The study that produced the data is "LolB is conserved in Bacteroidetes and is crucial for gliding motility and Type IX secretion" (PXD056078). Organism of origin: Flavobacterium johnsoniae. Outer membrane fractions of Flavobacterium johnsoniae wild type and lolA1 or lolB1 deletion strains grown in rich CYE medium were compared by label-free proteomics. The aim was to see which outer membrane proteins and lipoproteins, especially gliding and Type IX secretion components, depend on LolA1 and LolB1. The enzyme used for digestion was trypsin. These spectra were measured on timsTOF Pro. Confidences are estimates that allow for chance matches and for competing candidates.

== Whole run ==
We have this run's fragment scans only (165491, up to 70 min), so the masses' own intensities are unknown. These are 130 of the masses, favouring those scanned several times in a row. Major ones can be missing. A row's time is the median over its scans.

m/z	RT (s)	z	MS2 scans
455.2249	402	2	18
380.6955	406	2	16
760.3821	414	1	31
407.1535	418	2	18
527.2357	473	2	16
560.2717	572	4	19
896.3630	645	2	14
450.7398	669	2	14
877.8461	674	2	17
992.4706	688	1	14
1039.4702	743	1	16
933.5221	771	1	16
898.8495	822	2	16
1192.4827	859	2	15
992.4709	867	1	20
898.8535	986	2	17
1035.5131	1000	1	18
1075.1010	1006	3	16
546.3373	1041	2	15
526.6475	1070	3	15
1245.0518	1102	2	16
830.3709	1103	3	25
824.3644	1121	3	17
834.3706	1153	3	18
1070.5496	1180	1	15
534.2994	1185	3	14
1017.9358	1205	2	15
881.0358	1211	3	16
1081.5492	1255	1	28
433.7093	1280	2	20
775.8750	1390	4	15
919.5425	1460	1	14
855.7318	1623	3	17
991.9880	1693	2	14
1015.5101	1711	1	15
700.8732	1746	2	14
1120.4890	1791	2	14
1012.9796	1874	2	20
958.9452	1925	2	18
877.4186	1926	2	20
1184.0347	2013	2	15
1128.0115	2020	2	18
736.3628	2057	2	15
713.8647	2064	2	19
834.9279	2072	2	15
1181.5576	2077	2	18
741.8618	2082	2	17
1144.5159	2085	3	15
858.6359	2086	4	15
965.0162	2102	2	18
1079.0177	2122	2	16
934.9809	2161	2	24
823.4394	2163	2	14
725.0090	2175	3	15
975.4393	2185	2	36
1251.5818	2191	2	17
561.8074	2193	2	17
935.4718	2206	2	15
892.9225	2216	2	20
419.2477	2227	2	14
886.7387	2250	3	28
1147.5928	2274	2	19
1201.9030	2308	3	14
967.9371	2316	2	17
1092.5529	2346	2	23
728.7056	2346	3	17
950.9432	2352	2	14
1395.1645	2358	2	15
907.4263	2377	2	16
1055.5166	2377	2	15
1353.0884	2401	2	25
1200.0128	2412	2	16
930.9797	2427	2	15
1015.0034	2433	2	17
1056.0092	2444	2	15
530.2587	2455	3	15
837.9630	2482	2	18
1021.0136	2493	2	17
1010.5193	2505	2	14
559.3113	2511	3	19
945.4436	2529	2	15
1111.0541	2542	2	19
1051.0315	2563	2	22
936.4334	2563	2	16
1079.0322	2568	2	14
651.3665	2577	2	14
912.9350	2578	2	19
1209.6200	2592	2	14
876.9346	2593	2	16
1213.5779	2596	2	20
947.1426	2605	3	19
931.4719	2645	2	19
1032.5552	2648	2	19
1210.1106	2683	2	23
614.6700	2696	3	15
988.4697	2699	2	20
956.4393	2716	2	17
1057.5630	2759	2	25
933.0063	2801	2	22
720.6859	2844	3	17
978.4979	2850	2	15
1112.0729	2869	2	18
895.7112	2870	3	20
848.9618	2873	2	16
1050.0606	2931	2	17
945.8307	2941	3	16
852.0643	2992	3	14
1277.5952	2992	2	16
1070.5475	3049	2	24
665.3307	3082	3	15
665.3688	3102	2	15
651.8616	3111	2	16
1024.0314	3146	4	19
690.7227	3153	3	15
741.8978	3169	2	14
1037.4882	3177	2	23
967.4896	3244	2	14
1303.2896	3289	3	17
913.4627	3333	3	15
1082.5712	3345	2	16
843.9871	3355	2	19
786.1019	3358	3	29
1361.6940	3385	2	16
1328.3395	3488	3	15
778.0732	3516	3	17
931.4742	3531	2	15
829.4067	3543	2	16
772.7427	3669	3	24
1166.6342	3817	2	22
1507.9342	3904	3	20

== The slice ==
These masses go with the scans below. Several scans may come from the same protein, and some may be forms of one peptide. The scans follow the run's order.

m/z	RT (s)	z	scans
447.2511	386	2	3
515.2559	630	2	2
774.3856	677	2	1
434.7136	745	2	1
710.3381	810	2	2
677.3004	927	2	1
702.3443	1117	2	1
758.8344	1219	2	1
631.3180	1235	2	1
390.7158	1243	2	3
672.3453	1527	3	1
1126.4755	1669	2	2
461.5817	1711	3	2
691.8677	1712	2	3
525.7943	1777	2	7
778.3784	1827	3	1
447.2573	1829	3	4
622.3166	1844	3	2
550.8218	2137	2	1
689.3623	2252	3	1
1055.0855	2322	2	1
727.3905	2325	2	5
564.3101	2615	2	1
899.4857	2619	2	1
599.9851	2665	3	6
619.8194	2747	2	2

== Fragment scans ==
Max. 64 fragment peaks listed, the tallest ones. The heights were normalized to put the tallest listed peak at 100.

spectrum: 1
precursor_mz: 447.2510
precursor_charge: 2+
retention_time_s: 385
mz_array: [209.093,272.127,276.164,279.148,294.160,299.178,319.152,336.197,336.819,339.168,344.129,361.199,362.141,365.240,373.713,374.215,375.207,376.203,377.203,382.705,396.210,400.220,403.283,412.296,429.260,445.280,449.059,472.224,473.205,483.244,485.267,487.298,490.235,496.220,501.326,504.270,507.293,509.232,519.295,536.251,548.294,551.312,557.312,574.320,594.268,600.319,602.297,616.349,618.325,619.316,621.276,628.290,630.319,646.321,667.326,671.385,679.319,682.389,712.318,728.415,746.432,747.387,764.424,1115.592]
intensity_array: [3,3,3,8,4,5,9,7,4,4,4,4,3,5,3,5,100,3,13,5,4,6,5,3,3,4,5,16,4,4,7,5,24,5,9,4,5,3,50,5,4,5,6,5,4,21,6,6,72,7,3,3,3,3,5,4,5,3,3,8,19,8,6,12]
Peptide candidates: {"FKKDPMK": "near certain"}
Protein: Membrane protein insertase YidC (yidC, A5FHA5)
Peak annotations: 375.207 is y3, 618.325 is y5, 519.295 is b4, 490.235 is y4, 600.319 is y5-H2O, 746.432 is y6, 472.224 is y4-H2O, 747.387 is b6, 728.415 is y6-H2O, 616.349 is b5, 344.129 is int(DPM), 473.205 is y4-NH3, 373.713 is y6^2+

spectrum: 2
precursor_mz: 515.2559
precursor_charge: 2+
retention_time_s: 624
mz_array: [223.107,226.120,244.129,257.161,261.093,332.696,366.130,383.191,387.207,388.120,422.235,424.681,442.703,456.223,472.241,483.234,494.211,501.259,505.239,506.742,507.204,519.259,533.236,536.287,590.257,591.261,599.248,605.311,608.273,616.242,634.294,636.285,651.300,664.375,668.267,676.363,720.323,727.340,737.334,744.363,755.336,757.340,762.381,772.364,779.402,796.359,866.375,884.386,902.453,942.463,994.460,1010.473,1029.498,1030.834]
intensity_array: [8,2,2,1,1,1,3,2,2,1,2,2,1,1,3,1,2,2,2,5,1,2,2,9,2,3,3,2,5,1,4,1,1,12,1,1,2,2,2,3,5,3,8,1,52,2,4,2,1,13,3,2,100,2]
Peptide candidates: {"SYDKNFQK": "near certain"}
Protein: Membrane protein insertase YidC (yidC, A5FHA5)
Peak annotations: 1029.498 is prec, 779.402 is y6, 942.463 is y7, 664.375 is y5, 536.287 is y4, 223.107 is a2, 762.381 is y6-NH3, 755.336 is b6, 608.273 is b5, 506.742 is prec-NH3^2+, 866.375 is b7-NH3, 366.130 is b3, 519.259 is y4-NH3, 505.239 is int(DKNF), 422.235 is y3, 727.340 is a6, 590.257 is b5-H2O, 737.334 is b6-H2O, 244.129 is int(DK), 257.161 is y2-H2O, 332.696 is y5^2+

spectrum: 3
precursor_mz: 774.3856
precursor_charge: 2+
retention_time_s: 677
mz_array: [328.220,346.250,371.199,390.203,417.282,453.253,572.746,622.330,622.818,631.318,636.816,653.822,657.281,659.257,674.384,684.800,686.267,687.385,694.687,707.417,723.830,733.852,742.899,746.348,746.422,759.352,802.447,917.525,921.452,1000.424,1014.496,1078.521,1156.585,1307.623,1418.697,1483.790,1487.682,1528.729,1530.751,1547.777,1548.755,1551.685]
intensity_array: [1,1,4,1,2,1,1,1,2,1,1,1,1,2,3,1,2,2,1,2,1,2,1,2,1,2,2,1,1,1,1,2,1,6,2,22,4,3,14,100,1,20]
Peptide candidates: {"LQEVM(ox)EQQEAAKK": "very likely"}
Protein: Membrane protein insertase YidC (yidC, A5FHA5)
Peak annotations: 1547.777 is prec, 371.199 is b3, 674.384 is y6, 417.282 is y4, 746.348 is b6, 1078.521 is y9, 802.447 is y7, 653.822 is y11^2+, 346.250 is y3

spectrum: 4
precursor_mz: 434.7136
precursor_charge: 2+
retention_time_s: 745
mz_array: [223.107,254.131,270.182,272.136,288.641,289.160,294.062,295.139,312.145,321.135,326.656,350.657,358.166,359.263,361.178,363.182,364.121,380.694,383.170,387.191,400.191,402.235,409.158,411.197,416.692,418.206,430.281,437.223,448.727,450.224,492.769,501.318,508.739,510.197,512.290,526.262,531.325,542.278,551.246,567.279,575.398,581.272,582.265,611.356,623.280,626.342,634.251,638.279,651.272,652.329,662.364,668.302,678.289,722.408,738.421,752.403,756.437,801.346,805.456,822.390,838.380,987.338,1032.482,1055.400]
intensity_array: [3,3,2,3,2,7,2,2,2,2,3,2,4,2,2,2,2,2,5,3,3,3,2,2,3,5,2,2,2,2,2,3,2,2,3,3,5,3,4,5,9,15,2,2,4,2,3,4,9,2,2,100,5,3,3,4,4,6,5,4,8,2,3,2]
Peptide candidates: {"SISYENR": "near certain"}
Protein: Membrane protein insertase YidC (yidC, A5FHA5)
Peak annotations: 668.302 is y5, 581.272 is y4, 651.272 is y5-NH3, 289.160 is y2, 418.206 is y3, 272.136 is y2-NH3, 400.191 is y3-H2O

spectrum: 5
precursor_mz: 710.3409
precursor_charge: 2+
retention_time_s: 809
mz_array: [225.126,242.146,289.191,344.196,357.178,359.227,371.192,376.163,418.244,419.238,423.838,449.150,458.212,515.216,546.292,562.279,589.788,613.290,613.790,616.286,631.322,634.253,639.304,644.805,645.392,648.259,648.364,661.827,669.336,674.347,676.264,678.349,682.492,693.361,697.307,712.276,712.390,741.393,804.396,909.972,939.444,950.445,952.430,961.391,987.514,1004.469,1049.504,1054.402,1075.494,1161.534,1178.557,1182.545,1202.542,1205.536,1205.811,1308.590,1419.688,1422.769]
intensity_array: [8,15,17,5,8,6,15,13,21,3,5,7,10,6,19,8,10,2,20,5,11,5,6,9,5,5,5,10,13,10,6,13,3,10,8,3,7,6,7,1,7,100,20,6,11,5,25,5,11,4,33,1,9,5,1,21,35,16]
Compared with scan 3, the neutral mass is about 128.09 Da lighter. Shared peaks include that scan's b3. Shifted by that mass: that scan's y4 to 289.191 (y3 here), y6 to 546.292 (y5 here), y7 to 674.347 (y6 here), y9 to 950.445 (y8 here).
Peptide candidates: {"LQEVM(ox)EQQEAAK": "near certain"}
Protein: Membrane protein insertase YidC (yidC, A5FHA5)
Peak annotations: 950.445 is y8, 1419.688 is prec, 1178.557 is y10, 1049.504 is y9, 546.292 is y5, 289.191 is y3, 371.192 is b3, 242.146 is b2, 678.349 is prec-CH4SO^2+, 674.347 is y6, 1202.542 is b10, 644.805 is y11-H2O^2+, 225.126 is b2-NH3, 357.178 is int(QEV), 515.216 is int(EQQE), 1161.534 is y10-NH3

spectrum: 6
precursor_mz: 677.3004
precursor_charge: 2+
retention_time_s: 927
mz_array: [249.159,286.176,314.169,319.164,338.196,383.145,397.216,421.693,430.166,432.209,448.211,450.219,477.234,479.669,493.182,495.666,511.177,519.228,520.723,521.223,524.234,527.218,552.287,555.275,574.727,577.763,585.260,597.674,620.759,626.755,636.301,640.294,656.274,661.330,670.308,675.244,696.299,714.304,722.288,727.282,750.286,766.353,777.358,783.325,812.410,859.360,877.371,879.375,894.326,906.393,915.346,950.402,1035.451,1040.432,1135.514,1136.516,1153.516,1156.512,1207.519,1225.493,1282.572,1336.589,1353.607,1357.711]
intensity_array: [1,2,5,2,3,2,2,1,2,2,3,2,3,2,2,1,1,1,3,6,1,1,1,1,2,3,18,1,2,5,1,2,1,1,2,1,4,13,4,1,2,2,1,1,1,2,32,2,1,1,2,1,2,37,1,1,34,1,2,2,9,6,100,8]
Peptide candidates: {"AEIYYEHEDGK": "near certain"}
Protein: Membrane protein insertase YidC (yidC, A5FHA5)
Peak annotations: 1040.432 is y8, 1153.516 is y9, 877.371 is y7, 585.260 is y5, 714.304 is y6, 1282.572 is y10, 314.169 is b3, 696.299 is y6-H2O, 477.234 is b4, 520.723 is y8^2+, 448.211 is y4, 640.294 is b5, 319.164 is y3, 859.360 is y7-H2O, 286.176 is a3, 1035.451 is b8, 1136.516 is y9-H2O isotope, 1135.514 is y9-H2O, 906.393 is b7, 511.177 is int(EHED)

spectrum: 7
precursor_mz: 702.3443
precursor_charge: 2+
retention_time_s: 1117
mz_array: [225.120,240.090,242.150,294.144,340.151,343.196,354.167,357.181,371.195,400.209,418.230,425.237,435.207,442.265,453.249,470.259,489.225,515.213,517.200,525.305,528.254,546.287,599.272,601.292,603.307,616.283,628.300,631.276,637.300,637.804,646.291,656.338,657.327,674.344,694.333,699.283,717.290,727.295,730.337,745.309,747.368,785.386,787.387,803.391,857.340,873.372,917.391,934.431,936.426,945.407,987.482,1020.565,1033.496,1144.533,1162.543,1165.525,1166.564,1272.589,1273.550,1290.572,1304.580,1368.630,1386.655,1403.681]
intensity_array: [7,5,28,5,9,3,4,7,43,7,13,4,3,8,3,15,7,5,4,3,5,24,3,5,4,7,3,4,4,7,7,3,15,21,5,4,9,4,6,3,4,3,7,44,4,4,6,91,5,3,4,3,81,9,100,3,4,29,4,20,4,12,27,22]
Compared with scan 5, the neutral mass is about 15.99 Da lighter. Shared peaks include that scan's b2, b3, y5 and y6. Moved by the same mass: scan 5's y8 to 934.431, y9 to 1033.496, y10 to 1162.543.
Peptide candidates: {"LQEVMEQQEAAK": "near certain"}
Protein: Membrane protein insertase YidC (yidC, A5FHA5)
Peak annotations: 1162.543 is y10, 934.431 is y8, 1033.496 is y9, 803.391 is y7, 371.195 is b3, 1272.589 is y11-H2O, 242.150 is b2, 546.287 is y5, 1403.681 is prec, 674.344 is y6, 657.327 is y6-NH3, 470.259 is b4, 418.230 is y4, 1144.533 is y10-H2O, 442.265 is a4, 225.120 is b2-NH3, 917.391 is y8-NH3, 730.337 is b6, 601.292 is b5, 515.213 is int(EQQE), 354.167 is b3-NH3, 1273.550 is y11-NH3, 637.300 is y11-NH3^2+, 785.386 is y7-H2O, 343.196 is a3, 656.338 is y6-H2O

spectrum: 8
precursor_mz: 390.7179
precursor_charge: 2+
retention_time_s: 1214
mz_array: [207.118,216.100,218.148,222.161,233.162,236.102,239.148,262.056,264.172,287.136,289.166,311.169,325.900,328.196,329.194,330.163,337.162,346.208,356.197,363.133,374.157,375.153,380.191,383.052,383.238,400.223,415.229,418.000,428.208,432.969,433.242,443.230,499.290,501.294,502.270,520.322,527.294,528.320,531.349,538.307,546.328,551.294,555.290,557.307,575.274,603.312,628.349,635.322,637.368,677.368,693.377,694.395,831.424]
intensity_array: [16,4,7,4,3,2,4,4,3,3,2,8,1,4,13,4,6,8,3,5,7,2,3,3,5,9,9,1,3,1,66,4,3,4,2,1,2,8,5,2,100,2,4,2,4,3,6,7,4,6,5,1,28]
Peptide candidates: {"SFLSQAK": "very likely"}
Protein: Membrane protein insertase YidC (yidC, A5FHA5)
Peak annotations: 546.328 is y5, 433.242 is y4, 415.229 is y4-H2O, 528.320 is y5-H2O, 346.208 is y3, 218.148 is y2, 216.100 is int(SQ), 328.196 is y3-H2O, 287.136 is int(SQA)

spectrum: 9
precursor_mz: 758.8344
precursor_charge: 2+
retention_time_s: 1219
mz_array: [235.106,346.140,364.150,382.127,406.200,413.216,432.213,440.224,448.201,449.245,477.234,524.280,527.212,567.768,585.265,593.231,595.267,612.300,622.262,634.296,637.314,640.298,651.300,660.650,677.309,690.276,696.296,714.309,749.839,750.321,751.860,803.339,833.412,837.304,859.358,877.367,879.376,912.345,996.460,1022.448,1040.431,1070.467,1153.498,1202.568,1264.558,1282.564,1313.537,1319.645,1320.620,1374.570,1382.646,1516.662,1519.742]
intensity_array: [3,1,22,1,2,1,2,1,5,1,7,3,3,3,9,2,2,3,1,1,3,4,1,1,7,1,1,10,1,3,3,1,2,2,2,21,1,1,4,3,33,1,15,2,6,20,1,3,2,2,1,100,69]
Against scan 6, this peptide measures about 163.07 Da heavier. The peaks in common include that scan's y4, y5, y6, y7, y8, y9 and y10. Shifted by that mass: that scan's b3 to 477.234 (b4 here), b4 to 640.298 (b5 here).
Peptide candidates: {"YAEIYYEHEDGK": "near certain"}
Protein: Membrane protein insertase YidC (yidC, A5FHA5)
Peak annotations: 1516.662 is prec, 1040.431 is y8, 364.150 is b3, 877.367 is y7, 1282.564 is y10, 1153.498 is y9, 714.309 is y6, 585.265 is y5, 477.234 is b4, 677.309 is y11^2+, 1264.558 is y10-H2O, 448.201 is y4, 640.298 is b5, 235.106 is b2, 750.321 is prec-NH3^2+, 612.300 is a5, 406.200 is int(EIY), 593.231 is int(YYEH), 859.358 is y7-H2O, 749.839 is prec-H2O^2+, 1313.537 is b10, 346.140 is b3-H2O, 696.296 is y6-H2O

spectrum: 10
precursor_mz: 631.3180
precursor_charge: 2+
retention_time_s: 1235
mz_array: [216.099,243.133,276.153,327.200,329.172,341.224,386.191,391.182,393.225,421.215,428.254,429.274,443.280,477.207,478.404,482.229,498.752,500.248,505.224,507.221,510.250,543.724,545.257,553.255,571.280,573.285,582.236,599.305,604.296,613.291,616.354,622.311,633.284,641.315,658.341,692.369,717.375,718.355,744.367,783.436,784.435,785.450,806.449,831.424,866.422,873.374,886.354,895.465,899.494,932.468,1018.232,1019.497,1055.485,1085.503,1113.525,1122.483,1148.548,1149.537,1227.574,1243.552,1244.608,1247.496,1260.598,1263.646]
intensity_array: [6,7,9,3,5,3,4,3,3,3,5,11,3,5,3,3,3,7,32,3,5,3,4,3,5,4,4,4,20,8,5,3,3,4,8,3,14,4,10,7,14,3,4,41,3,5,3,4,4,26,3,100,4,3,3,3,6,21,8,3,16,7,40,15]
Peptide candidates: {"LESTNLVNDEK": "near certain"}
Protein: Membrane protein insertase YidC (yidC, A5FHA5)
Peak annotations: 1019.497 is y9, 831.424 is y7, 505.224 is y4, 932.468 is y8, 604.296 is y5, 717.375 is y6, 276.153 is y2, 658.341 is b6, 243.133 is b2, 1148.548 is y10, 216.099 is int(TN), 510.250 is y9^2+, 545.257 is b5, 641.315 is b6-NH3, 391.182 is y3, 622.311 is prec-H2O^2+, 327.200 is int(NLV)

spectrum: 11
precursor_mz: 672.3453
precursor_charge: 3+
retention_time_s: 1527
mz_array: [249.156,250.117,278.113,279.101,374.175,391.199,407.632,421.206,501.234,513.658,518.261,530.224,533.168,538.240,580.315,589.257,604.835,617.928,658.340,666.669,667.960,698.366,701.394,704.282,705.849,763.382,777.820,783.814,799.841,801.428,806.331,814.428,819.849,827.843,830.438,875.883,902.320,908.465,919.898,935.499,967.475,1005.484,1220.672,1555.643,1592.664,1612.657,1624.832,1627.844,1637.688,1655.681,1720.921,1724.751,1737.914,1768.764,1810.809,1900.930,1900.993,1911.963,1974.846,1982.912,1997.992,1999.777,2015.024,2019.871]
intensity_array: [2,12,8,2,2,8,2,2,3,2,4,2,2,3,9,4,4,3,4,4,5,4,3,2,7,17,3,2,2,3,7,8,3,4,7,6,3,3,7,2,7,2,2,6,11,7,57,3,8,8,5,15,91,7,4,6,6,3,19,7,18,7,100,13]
Peptide candidates: {"NYIVDSDKIHAQIQENK": "very likely"}
Protein: Membrane protein insertase YidC (yidC, A5FHA5)
Peak annotations: 2015.024 is prec, 1737.914 is y15, 1624.832 is y14, 763.382 is y13^2+, 250.117 is a2, 278.113 is b2, 391.199 is b3, 830.438 is y7, 1900.993 is y16, 518.261 is y4, 666.669 is prec-NH3^3+, 604.835 is y10^2+, 501.234 is y4-NH3, 374.175 is b3-NH3

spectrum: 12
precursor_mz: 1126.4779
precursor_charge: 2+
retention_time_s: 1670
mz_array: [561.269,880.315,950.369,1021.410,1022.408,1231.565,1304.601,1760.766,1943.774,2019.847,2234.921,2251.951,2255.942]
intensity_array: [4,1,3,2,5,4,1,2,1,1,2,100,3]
Peptide candidates: {"MTSGDQQMAAPQQEGMPDMAK": "very likely"}
Protein: Membrane protein insertase YidC (yidC, A5FHA5)
Peak annotations: 2251.951 is prec, 561.269 is y5, 1231.565 is y11, 950.369 is b9, 1021.410 is b10, 1760.766 is y16, 2019.847 is y19

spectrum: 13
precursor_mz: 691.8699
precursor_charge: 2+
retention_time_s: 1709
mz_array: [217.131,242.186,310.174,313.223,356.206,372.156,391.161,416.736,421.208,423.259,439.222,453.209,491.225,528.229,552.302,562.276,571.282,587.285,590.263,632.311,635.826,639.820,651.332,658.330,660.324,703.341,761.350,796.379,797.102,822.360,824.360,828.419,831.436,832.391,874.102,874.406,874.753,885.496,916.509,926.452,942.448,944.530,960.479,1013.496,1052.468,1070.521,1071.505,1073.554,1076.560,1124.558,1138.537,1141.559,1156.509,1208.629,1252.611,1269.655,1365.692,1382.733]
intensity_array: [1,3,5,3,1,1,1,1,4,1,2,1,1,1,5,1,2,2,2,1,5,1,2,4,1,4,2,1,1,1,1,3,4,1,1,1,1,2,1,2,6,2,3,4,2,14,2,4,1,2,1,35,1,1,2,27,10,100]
Peptide candidates: {"LKAGANEFLEYK": "near certain"}
Protein: Membrane protein insertase YidC (yidC, A5FHA5)
Peak annotations: 1382.733 is prec, 1141.559 is y10, 1269.655 is y11, 1070.521 is y9, 942.448 is y7, 310.174 is y2, 552.302 is y4, 1073.554 is b10, 421.208 is y3-H2O, 1013.496 is y8, 831.436 is b8, 313.223 is b3, 242.186 is b2, 828.419 is y6, 439.222 is y3, 1252.611 is y11-NH3, 944.530 is b9, 571.282 is y10^2+, 391.161 is int(NEF), 562.276 is y10-H2O^2+

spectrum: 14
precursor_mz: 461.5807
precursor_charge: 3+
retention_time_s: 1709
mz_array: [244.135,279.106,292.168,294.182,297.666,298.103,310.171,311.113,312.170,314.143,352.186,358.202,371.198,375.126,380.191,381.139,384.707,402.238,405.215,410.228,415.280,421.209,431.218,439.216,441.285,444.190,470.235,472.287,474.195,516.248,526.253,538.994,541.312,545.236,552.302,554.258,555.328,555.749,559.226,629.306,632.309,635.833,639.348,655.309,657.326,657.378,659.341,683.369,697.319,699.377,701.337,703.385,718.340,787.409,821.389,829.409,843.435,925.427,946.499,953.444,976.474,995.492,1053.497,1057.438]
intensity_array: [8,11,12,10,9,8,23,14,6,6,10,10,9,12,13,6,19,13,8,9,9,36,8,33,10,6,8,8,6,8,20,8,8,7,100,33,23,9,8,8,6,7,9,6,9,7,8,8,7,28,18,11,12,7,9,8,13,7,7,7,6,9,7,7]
Same neutral mass as scan 13, at another charge and at about the same time. Recurring here: scan 13's y2, y3 and y4.
Peptide candidates: {"LKAGANEFLEYK": "near certain"}
Protein: Membrane protein insertase YidC (yidC, A5FHA5)
Peak annotations: 552.302 is y4, 421.209 is y3-H2O, 439.216 is y3, 699.377 is y5, 310.171 is y2, 555.328 is b6, 292.168 is y2-H2O, 441.285 is b5, 995.492 is y8-H2O, 925.427 is y7-NH3, 1053.497 is y9-NH3

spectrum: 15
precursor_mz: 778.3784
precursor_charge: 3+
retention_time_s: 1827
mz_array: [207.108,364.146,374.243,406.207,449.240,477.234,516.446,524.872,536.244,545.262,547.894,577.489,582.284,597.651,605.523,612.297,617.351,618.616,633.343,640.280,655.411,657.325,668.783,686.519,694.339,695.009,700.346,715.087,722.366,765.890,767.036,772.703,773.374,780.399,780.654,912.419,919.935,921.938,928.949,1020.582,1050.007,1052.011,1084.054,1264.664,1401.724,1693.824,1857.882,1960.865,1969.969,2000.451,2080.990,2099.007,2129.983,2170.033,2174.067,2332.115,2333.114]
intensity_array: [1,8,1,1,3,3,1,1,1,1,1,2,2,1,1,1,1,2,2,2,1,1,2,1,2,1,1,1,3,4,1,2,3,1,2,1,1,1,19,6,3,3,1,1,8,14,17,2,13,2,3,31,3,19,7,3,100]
Relative to scan 9, the neutral mass is about 816.46 Da heavier. Recurring here: that scan's b3 and b4. Shifted by that mass: that scan's b10 to 2129.983 (b18 here), y4 to 1264.664 (y12 here), y5 to 1401.724 (y13 here), y7 to 1693.824 (y15 here), y9 to 1969.969 (y17 here).
Peptide candidates: {"YAEIYYEHEDGKINYAGLGK": "near certain"}
Protein: Membrane protein insertase YidC (yidC, A5FHA5)
Peak annotations: 2333.114 is prec, 2099.007 is y18, 928.949 is y16^2+, 2170.033 is y19, 1693.824 is y15, 1969.969 is y17, 364.146 is b3, 1401.724 is y13, 1020.582 is y10, 765.890 is y14^2+, 1050.007 is y18^2+, 2080.990 is y18-H2O, 477.234 is b4, 2129.983 is b18, 449.240 is a4, 772.703 is prec-NH3^3+, 919.935 is y16-H2O^2+, 374.243 is y4, 700.346 is y18^3+, 1264.664 is y12, 657.325 is y17^3+

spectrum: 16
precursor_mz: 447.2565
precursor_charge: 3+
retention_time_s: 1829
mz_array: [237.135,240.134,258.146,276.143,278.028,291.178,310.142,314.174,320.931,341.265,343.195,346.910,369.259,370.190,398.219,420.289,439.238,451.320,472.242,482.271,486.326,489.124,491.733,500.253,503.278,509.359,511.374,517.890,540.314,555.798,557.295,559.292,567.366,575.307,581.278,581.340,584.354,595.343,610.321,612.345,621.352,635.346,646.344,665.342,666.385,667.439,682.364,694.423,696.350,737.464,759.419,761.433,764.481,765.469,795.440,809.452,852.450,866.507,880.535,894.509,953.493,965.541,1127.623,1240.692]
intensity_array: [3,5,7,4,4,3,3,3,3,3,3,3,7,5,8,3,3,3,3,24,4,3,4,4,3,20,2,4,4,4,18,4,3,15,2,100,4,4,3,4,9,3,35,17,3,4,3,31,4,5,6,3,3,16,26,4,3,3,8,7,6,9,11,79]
Peptide candidates: {"VLRPDIAELGEK": "near certain"}
Protein: Membrane protein insertase YidC (yidC, A5FHA5)
Peak annotations: 581.340 is b5, 1240.692 is y11, 646.344 is y6, 694.423 is b6, 482.271 is int(LRPD), 557.295 is y5-H2O, 765.469 is b7, 575.307 is y5, 1127.623 is y10, 258.146 is y2-H2O, 369.259 is b3, 894.509 is b8, 953.493 is y9-H2O, 759.419 is y7, 555.798 is y10-NH3^2+, 612.345 is y11-NH3^2+, 291.178 is b5^2+, 314.174 is int(IAE), 341.265 is a3, 439.238 is b8-NH3^2+

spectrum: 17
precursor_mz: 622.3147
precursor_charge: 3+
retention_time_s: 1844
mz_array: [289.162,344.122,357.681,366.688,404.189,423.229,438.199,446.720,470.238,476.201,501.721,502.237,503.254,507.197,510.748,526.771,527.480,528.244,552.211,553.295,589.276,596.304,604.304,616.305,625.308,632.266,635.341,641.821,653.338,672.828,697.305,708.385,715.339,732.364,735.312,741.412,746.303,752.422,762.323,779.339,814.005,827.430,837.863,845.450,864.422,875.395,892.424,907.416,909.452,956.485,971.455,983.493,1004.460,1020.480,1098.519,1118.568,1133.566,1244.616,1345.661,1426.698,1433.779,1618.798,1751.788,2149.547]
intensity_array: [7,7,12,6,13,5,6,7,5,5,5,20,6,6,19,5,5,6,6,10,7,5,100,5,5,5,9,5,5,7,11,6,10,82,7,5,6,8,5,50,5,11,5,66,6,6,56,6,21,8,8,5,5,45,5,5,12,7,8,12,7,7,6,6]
Peptide candidates: {"DNNAHLNIQLQTVDNR": "near certain"}
Protein: Membrane protein insertase YidC (yidC, A5FHA5)
Peak annotations: 604.304 is y5, 732.364 is y6, 845.450 is y7, 892.424 is b8, 779.339 is b7, 1020.480 is b9, 502.237 is b9-NH3^2+, 510.748 is b9^2+, 404.189 is y3, 1133.566 is b10, 357.681 is y6-H2O^2+, 827.430 is y7-H2O, 715.339 is y6-NH3, 956.485 is y8-NH3, 1345.661 is b12-NH3, 1244.616 is b11-NH3, 672.828 is b12-H2O^2+, 344.122 is b3, 446.720 is b8^2+, 1618.798 is y14-NH3, 289.162 is y2, 875.395 is b8-NH3, 503.254 is y4, 438.199 is b8-NH3^2+, 366.688 is y6^2+, 552.211 is b5, 423.229 is y7^2+, 616.305 is prec-H2O^3+, 762.323 is b7-NH3

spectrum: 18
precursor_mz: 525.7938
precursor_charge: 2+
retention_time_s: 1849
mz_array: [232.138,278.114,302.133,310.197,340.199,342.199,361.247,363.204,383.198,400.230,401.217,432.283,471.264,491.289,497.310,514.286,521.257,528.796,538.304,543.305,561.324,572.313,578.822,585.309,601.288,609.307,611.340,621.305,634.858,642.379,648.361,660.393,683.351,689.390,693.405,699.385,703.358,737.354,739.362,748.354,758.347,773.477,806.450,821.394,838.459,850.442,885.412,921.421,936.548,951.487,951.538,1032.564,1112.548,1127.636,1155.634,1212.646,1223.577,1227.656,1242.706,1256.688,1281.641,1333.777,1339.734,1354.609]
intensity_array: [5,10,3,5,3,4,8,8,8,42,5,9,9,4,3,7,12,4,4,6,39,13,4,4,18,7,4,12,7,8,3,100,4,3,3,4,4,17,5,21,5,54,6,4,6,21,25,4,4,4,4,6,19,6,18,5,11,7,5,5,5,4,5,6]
Peptide candidates: {"GGYIVEATLK": "near certain"}
Protein: Membrane protein insertase YidC (yidC, A5FHA5)
Peak annotations: 660.393 is y6, 773.477 is y7, 561.324 is y5, 278.114 is b3, 432.283 is y4, 642.379 is y6-H2O, 361.247 is y3, 936.548 is y8, 302.133 is int(EAT)

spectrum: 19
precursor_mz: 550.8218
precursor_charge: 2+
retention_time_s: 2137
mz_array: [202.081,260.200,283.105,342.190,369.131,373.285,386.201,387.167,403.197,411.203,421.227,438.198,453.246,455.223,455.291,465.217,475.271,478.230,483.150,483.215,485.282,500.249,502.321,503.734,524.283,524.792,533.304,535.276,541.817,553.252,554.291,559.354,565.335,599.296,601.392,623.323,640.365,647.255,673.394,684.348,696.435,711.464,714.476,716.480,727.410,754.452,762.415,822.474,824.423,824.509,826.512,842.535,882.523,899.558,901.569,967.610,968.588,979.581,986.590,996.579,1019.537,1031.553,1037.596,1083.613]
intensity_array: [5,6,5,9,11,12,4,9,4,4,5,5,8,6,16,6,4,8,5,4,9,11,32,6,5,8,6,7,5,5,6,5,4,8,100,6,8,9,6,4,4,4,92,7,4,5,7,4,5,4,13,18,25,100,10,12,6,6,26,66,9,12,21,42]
Peptide candidates: {"NSGQLVELIK": "near certain"}
Protein: Membrane protein insertase YidC (yidC, A5FHA5)
Peak annotations: 899.558 is y8, 601.392 is y5, 714.476 is y6, 502.321 is y4, 986.590 is y9, 882.523 is y8-NH3, 842.535 is y7, 455.291 is int(LVEL), 373.285 is y3, 500.249 is b5, 485.282 is y9-NH3^2+, 387.167 is b4, 260.200 is y2, 968.588 is y9-H2O, 541.817 is prec-H2O^2+, 824.423 is b8-NH3, 202.081 is b2, 824.509 is y7-H2O, 483.215 is b5-NH3, 386.201 is int(SGQL)

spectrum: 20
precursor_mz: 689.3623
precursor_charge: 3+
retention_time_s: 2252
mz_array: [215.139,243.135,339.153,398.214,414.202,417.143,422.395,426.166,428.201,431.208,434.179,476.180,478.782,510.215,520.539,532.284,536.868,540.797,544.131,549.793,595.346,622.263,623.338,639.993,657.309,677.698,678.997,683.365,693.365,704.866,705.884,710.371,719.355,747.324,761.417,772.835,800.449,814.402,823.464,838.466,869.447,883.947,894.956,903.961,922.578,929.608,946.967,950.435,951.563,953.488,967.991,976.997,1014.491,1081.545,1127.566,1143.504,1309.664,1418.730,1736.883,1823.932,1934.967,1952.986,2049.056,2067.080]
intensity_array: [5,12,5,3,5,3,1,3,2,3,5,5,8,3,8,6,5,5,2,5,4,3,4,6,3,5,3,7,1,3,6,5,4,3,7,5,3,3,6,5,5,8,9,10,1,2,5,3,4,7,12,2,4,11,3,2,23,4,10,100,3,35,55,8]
Against scan 10, the neutral mass is about 804.44 Da heavier. Recurring here: scan 10's b2. Shifted by that mass: that scan's y4 to 1309.664 (y11 here), y8 to 1736.883 (y15 here), y9 to 1823.932 (y16 here), y10 to 1952.986 (y17 here).
Peptide candidates: {"LESTNLVNDEKIDTVFTK": "near certain"}
Protein: Membrane protein insertase YidC (yidC, A5FHA5)
Peak annotations: 1823.932 is y16, 1952.986 is y17, 1309.664 is y11, 967.991 is y17-H2O^2+, 243.135 is b2, 903.961 is y16-NH3^2+, 1736.883 is y15, 761.417 is y13^2+, 683.365 is prec-H2O^3+, 823.464 is y7, 532.284 is y9-NH3^2+, 540.797 is y9^2+, 215.139 is a2, 710.371 is y6, 951.563 is y8, 595.346 is y5, 1934.967 is y17-H2O, 704.866 is y12^2+, 431.208 is b4, 976.997 is y17^2+

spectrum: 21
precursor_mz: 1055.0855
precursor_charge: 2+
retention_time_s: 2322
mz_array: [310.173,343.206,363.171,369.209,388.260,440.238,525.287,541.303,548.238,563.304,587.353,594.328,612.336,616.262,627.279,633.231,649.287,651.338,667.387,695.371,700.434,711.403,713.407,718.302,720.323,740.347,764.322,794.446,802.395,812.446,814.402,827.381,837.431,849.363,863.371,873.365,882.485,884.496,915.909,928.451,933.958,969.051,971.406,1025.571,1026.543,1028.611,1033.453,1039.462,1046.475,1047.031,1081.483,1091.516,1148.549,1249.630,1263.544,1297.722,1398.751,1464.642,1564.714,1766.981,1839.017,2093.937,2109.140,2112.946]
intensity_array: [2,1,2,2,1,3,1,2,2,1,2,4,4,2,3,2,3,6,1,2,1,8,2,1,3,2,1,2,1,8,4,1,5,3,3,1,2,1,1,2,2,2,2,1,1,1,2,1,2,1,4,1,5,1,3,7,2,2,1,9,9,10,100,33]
Peptide candidates: {"TAVAPTAVTPGDTVQLAQLQK": "near certain"}
Protein: Membrane protein insertase YidC (yidC, A5FHA5)
Peak annotations: 1766.981 is y17, 812.446 is b9, 711.403 is b8, 1297.722 is y12, 612.336 is b7, 594.328 is b7-H2O, 969.051 is y19^2+, 1398.751 is y13, 541.303 is b6, 794.446 is b9-H2O, 587.353 is y5, 388.260 is y3, 700.434 is y6, 1028.611 is y9

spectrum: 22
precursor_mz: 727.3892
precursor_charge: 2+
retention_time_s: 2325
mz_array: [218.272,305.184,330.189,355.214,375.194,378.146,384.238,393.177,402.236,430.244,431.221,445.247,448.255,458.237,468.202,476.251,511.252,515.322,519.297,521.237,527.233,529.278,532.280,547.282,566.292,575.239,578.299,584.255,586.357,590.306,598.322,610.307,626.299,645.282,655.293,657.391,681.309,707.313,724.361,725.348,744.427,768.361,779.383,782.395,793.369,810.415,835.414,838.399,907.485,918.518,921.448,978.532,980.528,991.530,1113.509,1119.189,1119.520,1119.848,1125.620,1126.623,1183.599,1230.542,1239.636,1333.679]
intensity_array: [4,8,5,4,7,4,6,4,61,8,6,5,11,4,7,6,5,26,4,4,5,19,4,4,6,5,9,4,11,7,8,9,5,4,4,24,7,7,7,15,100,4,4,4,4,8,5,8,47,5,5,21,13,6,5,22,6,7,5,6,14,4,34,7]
Peptide candidates: {"TLGGFAYSAALPSAK": "near certain"}
Protein: Membrane protein insertase YidC (yidC, A5FHA5)
Peak annotations: 744.427 is y8, 402.236 is y4, 907.485 is y9, 1239.636 is y13, 515.322 is y5, 657.391 is y7, 978.532 is y10, 529.278 is b6-H2O, 586.357 is y6, 448.255 is a5, 305.184 is y3, 476.251 is b5, 921.448 is b10-H2O, 445.247 is y9-H2O^2+, 779.383 is b8-H2O, 393.177 is int(AYSA), 458.237 is b5-H2O, 519.297 is a6, 547.282 is b6

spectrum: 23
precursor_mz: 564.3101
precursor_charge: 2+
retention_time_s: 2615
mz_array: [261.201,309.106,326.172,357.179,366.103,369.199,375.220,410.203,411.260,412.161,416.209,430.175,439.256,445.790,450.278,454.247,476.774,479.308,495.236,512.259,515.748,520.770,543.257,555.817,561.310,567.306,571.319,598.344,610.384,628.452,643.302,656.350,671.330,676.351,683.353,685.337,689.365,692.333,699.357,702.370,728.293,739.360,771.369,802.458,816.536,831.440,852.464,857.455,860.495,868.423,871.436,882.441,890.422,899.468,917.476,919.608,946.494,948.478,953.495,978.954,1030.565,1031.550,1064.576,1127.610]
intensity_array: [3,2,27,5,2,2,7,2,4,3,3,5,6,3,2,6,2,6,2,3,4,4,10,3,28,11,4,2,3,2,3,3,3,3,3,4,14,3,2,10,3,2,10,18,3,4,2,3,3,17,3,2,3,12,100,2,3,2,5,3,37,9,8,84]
Peptide candidates: {"PLDLQWDLK": "near certain"}
Protein: Membrane protein insertase YidC (yidC, A5FHA5)
Peak annotations: 917.476 is y7, 1127.610 is prec, 1030.565 is y8, 561.310 is y4, 326.172 is b3, 802.458 is y6, 868.423 is b7, 689.365 is y5, 899.468 is y7-H2O, 567.306 is b5, 543.257 is int(DLQW), 375.220 is y3, 439.256 is b4, 357.179 is int(DLQ), 430.175 is int(QWD), 411.260 is a4

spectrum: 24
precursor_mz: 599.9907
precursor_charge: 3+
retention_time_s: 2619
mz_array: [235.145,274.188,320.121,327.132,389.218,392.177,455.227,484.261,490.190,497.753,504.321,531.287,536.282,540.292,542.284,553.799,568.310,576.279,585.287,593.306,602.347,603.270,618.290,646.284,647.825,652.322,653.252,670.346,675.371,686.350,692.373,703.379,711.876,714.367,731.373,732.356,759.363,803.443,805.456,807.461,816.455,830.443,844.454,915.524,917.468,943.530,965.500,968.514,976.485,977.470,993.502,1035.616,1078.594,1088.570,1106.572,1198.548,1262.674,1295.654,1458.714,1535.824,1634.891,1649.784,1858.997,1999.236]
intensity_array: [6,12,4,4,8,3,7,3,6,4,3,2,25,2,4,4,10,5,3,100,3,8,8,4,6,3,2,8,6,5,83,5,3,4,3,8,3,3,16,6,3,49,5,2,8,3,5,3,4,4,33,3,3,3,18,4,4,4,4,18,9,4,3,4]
Peptide candidates: {"YVLKPNDYLVGFDVR": "near certain"}
Protein: Membrane protein insertase YidC (yidC, A5FHA5)
Peak annotations: 593.306 is y5, 692.373 is y6, 830.443 is b7, 993.502 is b8, 536.282 is y4, 1535.824 is y13, 805.456 is y7, 274.188 is y2, 1634.891 is y14, 389.218 is y3, 455.227 is int(KPND), 235.145 is a2, 490.190 is int(PNDY), 647.825 is y11^2+, 576.279 is y5-NH3, 976.485 is b8-NH3, 327.132 is int(PND), 553.799 is b9^2+, 1262.674 is b11, 542.284 is y9^2+, 711.876 is y12^2+, 968.514 is y8, 504.321 is b4, 1088.570 is b9-H2O

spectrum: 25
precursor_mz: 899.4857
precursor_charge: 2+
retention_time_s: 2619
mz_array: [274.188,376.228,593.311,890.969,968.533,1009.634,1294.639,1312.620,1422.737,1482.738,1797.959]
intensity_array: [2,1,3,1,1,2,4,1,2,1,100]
Same neutral mass as scan 24, in a different charge state and at about the same time. Shared peaks include scan 24's y2, y5 and y8.
Peptide candidates: {"YVLKPNDYLVGFDVR": "very likely"}
Protein: Membrane protein insertase YidC (yidC, A5FHA5)
Peak annotations: 1797.959 is prec, 1294.639 is y11, 593.311 is y5, 1422.737 is y12, 274.188 is y2, 968.533 is y8, 890.969 is prec-NH3^2+, 376.228 is b3

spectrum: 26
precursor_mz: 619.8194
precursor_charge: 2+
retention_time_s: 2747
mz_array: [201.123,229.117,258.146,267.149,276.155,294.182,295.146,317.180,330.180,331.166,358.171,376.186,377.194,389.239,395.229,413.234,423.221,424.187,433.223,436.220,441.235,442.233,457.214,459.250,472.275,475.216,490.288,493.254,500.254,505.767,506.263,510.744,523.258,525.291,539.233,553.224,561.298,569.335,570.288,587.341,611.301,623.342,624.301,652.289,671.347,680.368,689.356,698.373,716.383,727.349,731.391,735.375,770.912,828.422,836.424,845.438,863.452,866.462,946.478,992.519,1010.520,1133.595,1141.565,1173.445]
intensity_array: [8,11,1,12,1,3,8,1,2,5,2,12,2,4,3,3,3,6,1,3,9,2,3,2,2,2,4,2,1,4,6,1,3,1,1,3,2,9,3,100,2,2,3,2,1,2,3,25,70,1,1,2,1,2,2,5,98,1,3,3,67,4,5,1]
Peptide candidates: {"DLFFEPTLEK": "near certain"}
Protein: Membrane protein insertase YidC (yidC, A5FHA5)
Peak annotations: 587.341 is y5, 863.452 is y7, 716.383 is y6, 1010.520 is y8, 698.373 is y6-H2O, 267.149 is int(FF-CO), 376.186 is b3, 229.117 is b2, 569.335 is y5-H2O, 441.235 is int(EPTL), 295.146 is int(FF), 201.123 is a2, 424.187 is int(FFE), 845.438 is y7-H2O, 389.239 is y3, 505.767 is y8^2+, 490.288 is y4, 992.519 is y8-H2O, 624.301 is a5, 423.221 is y7-H2O^2+, 523.258 is b4, 611.301 is prec-NH3^2+, 472.275 is y4-H2O, 358.171 is b3-H2O, 475.216 is int(FEPT), 652.289 is b5, 258.146 is y2-H2O, 276.155 is y2

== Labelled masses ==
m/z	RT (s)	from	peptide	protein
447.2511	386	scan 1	FKKDPMK	yidC
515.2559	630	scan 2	SYDKNFQK	yidC
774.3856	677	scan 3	LQEVM(ox)EQQEAAKK	yidC
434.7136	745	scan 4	SISYENR	yidC
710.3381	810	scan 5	LQEVM(ox)EQQEAAK	yidC
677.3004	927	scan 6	AEIYYEHEDGK	yidC
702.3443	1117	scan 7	LQEVMEQQEAAK	yidC
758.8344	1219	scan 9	YAEIYYEHEDGK	yidC
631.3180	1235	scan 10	LESTNLVNDEK	yidC
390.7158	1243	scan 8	SFLSQAK	yidC
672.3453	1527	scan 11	NYIVDSDKIHAQIQENK	yidC
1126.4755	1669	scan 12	MTSGDQQMAAPQQEGMPDMAK	yidC
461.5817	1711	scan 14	LKAGANEFLEYK	yidC
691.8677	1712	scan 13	LKAGANEFLEYK	yidC
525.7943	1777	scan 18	GGYIVEATLK	yidC
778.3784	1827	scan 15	YAEIYYEHEDGKINYAGLGK	yidC
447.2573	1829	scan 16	VLRPDIAELGEK	yidC
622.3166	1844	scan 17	DNNAHLNIQLQTVDNR	yidC
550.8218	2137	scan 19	NSGQLVELIK	yidC
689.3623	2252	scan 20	LESTNLVNDEKIDTVFTK	yidC
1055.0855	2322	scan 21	TAVAPTAVTPGDTVQLAQLQK	yidC
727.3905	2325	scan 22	TLGGFAYSAALPSAK	yidC
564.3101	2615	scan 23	PLDLQWDLK	yidC
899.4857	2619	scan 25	YVLKPNDYLVGFDVR	yidC
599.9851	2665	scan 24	YVLKPNDYLVGFDVR	yidC
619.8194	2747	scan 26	DLFFEPTLEK	yidC

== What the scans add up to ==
- Scans 1, 2, 3, 4, 5, 6, 7, 8, 9, 10, 11, 12, 13, 14, 15, 16, 17, 18, 19, 20, 21, 22, 23, 24, 25 and 26: 23 peptides of Membrane protein insertase YidC (yidC, A5FHA5). These scans cover residues 59-94, 113-122, 130-155, 161-170, 181-207, 220-228, 235-261, 295-312, 345-352, 406-412, 415-433, 524-544, 588-604 and 618-630 of its 636 residues.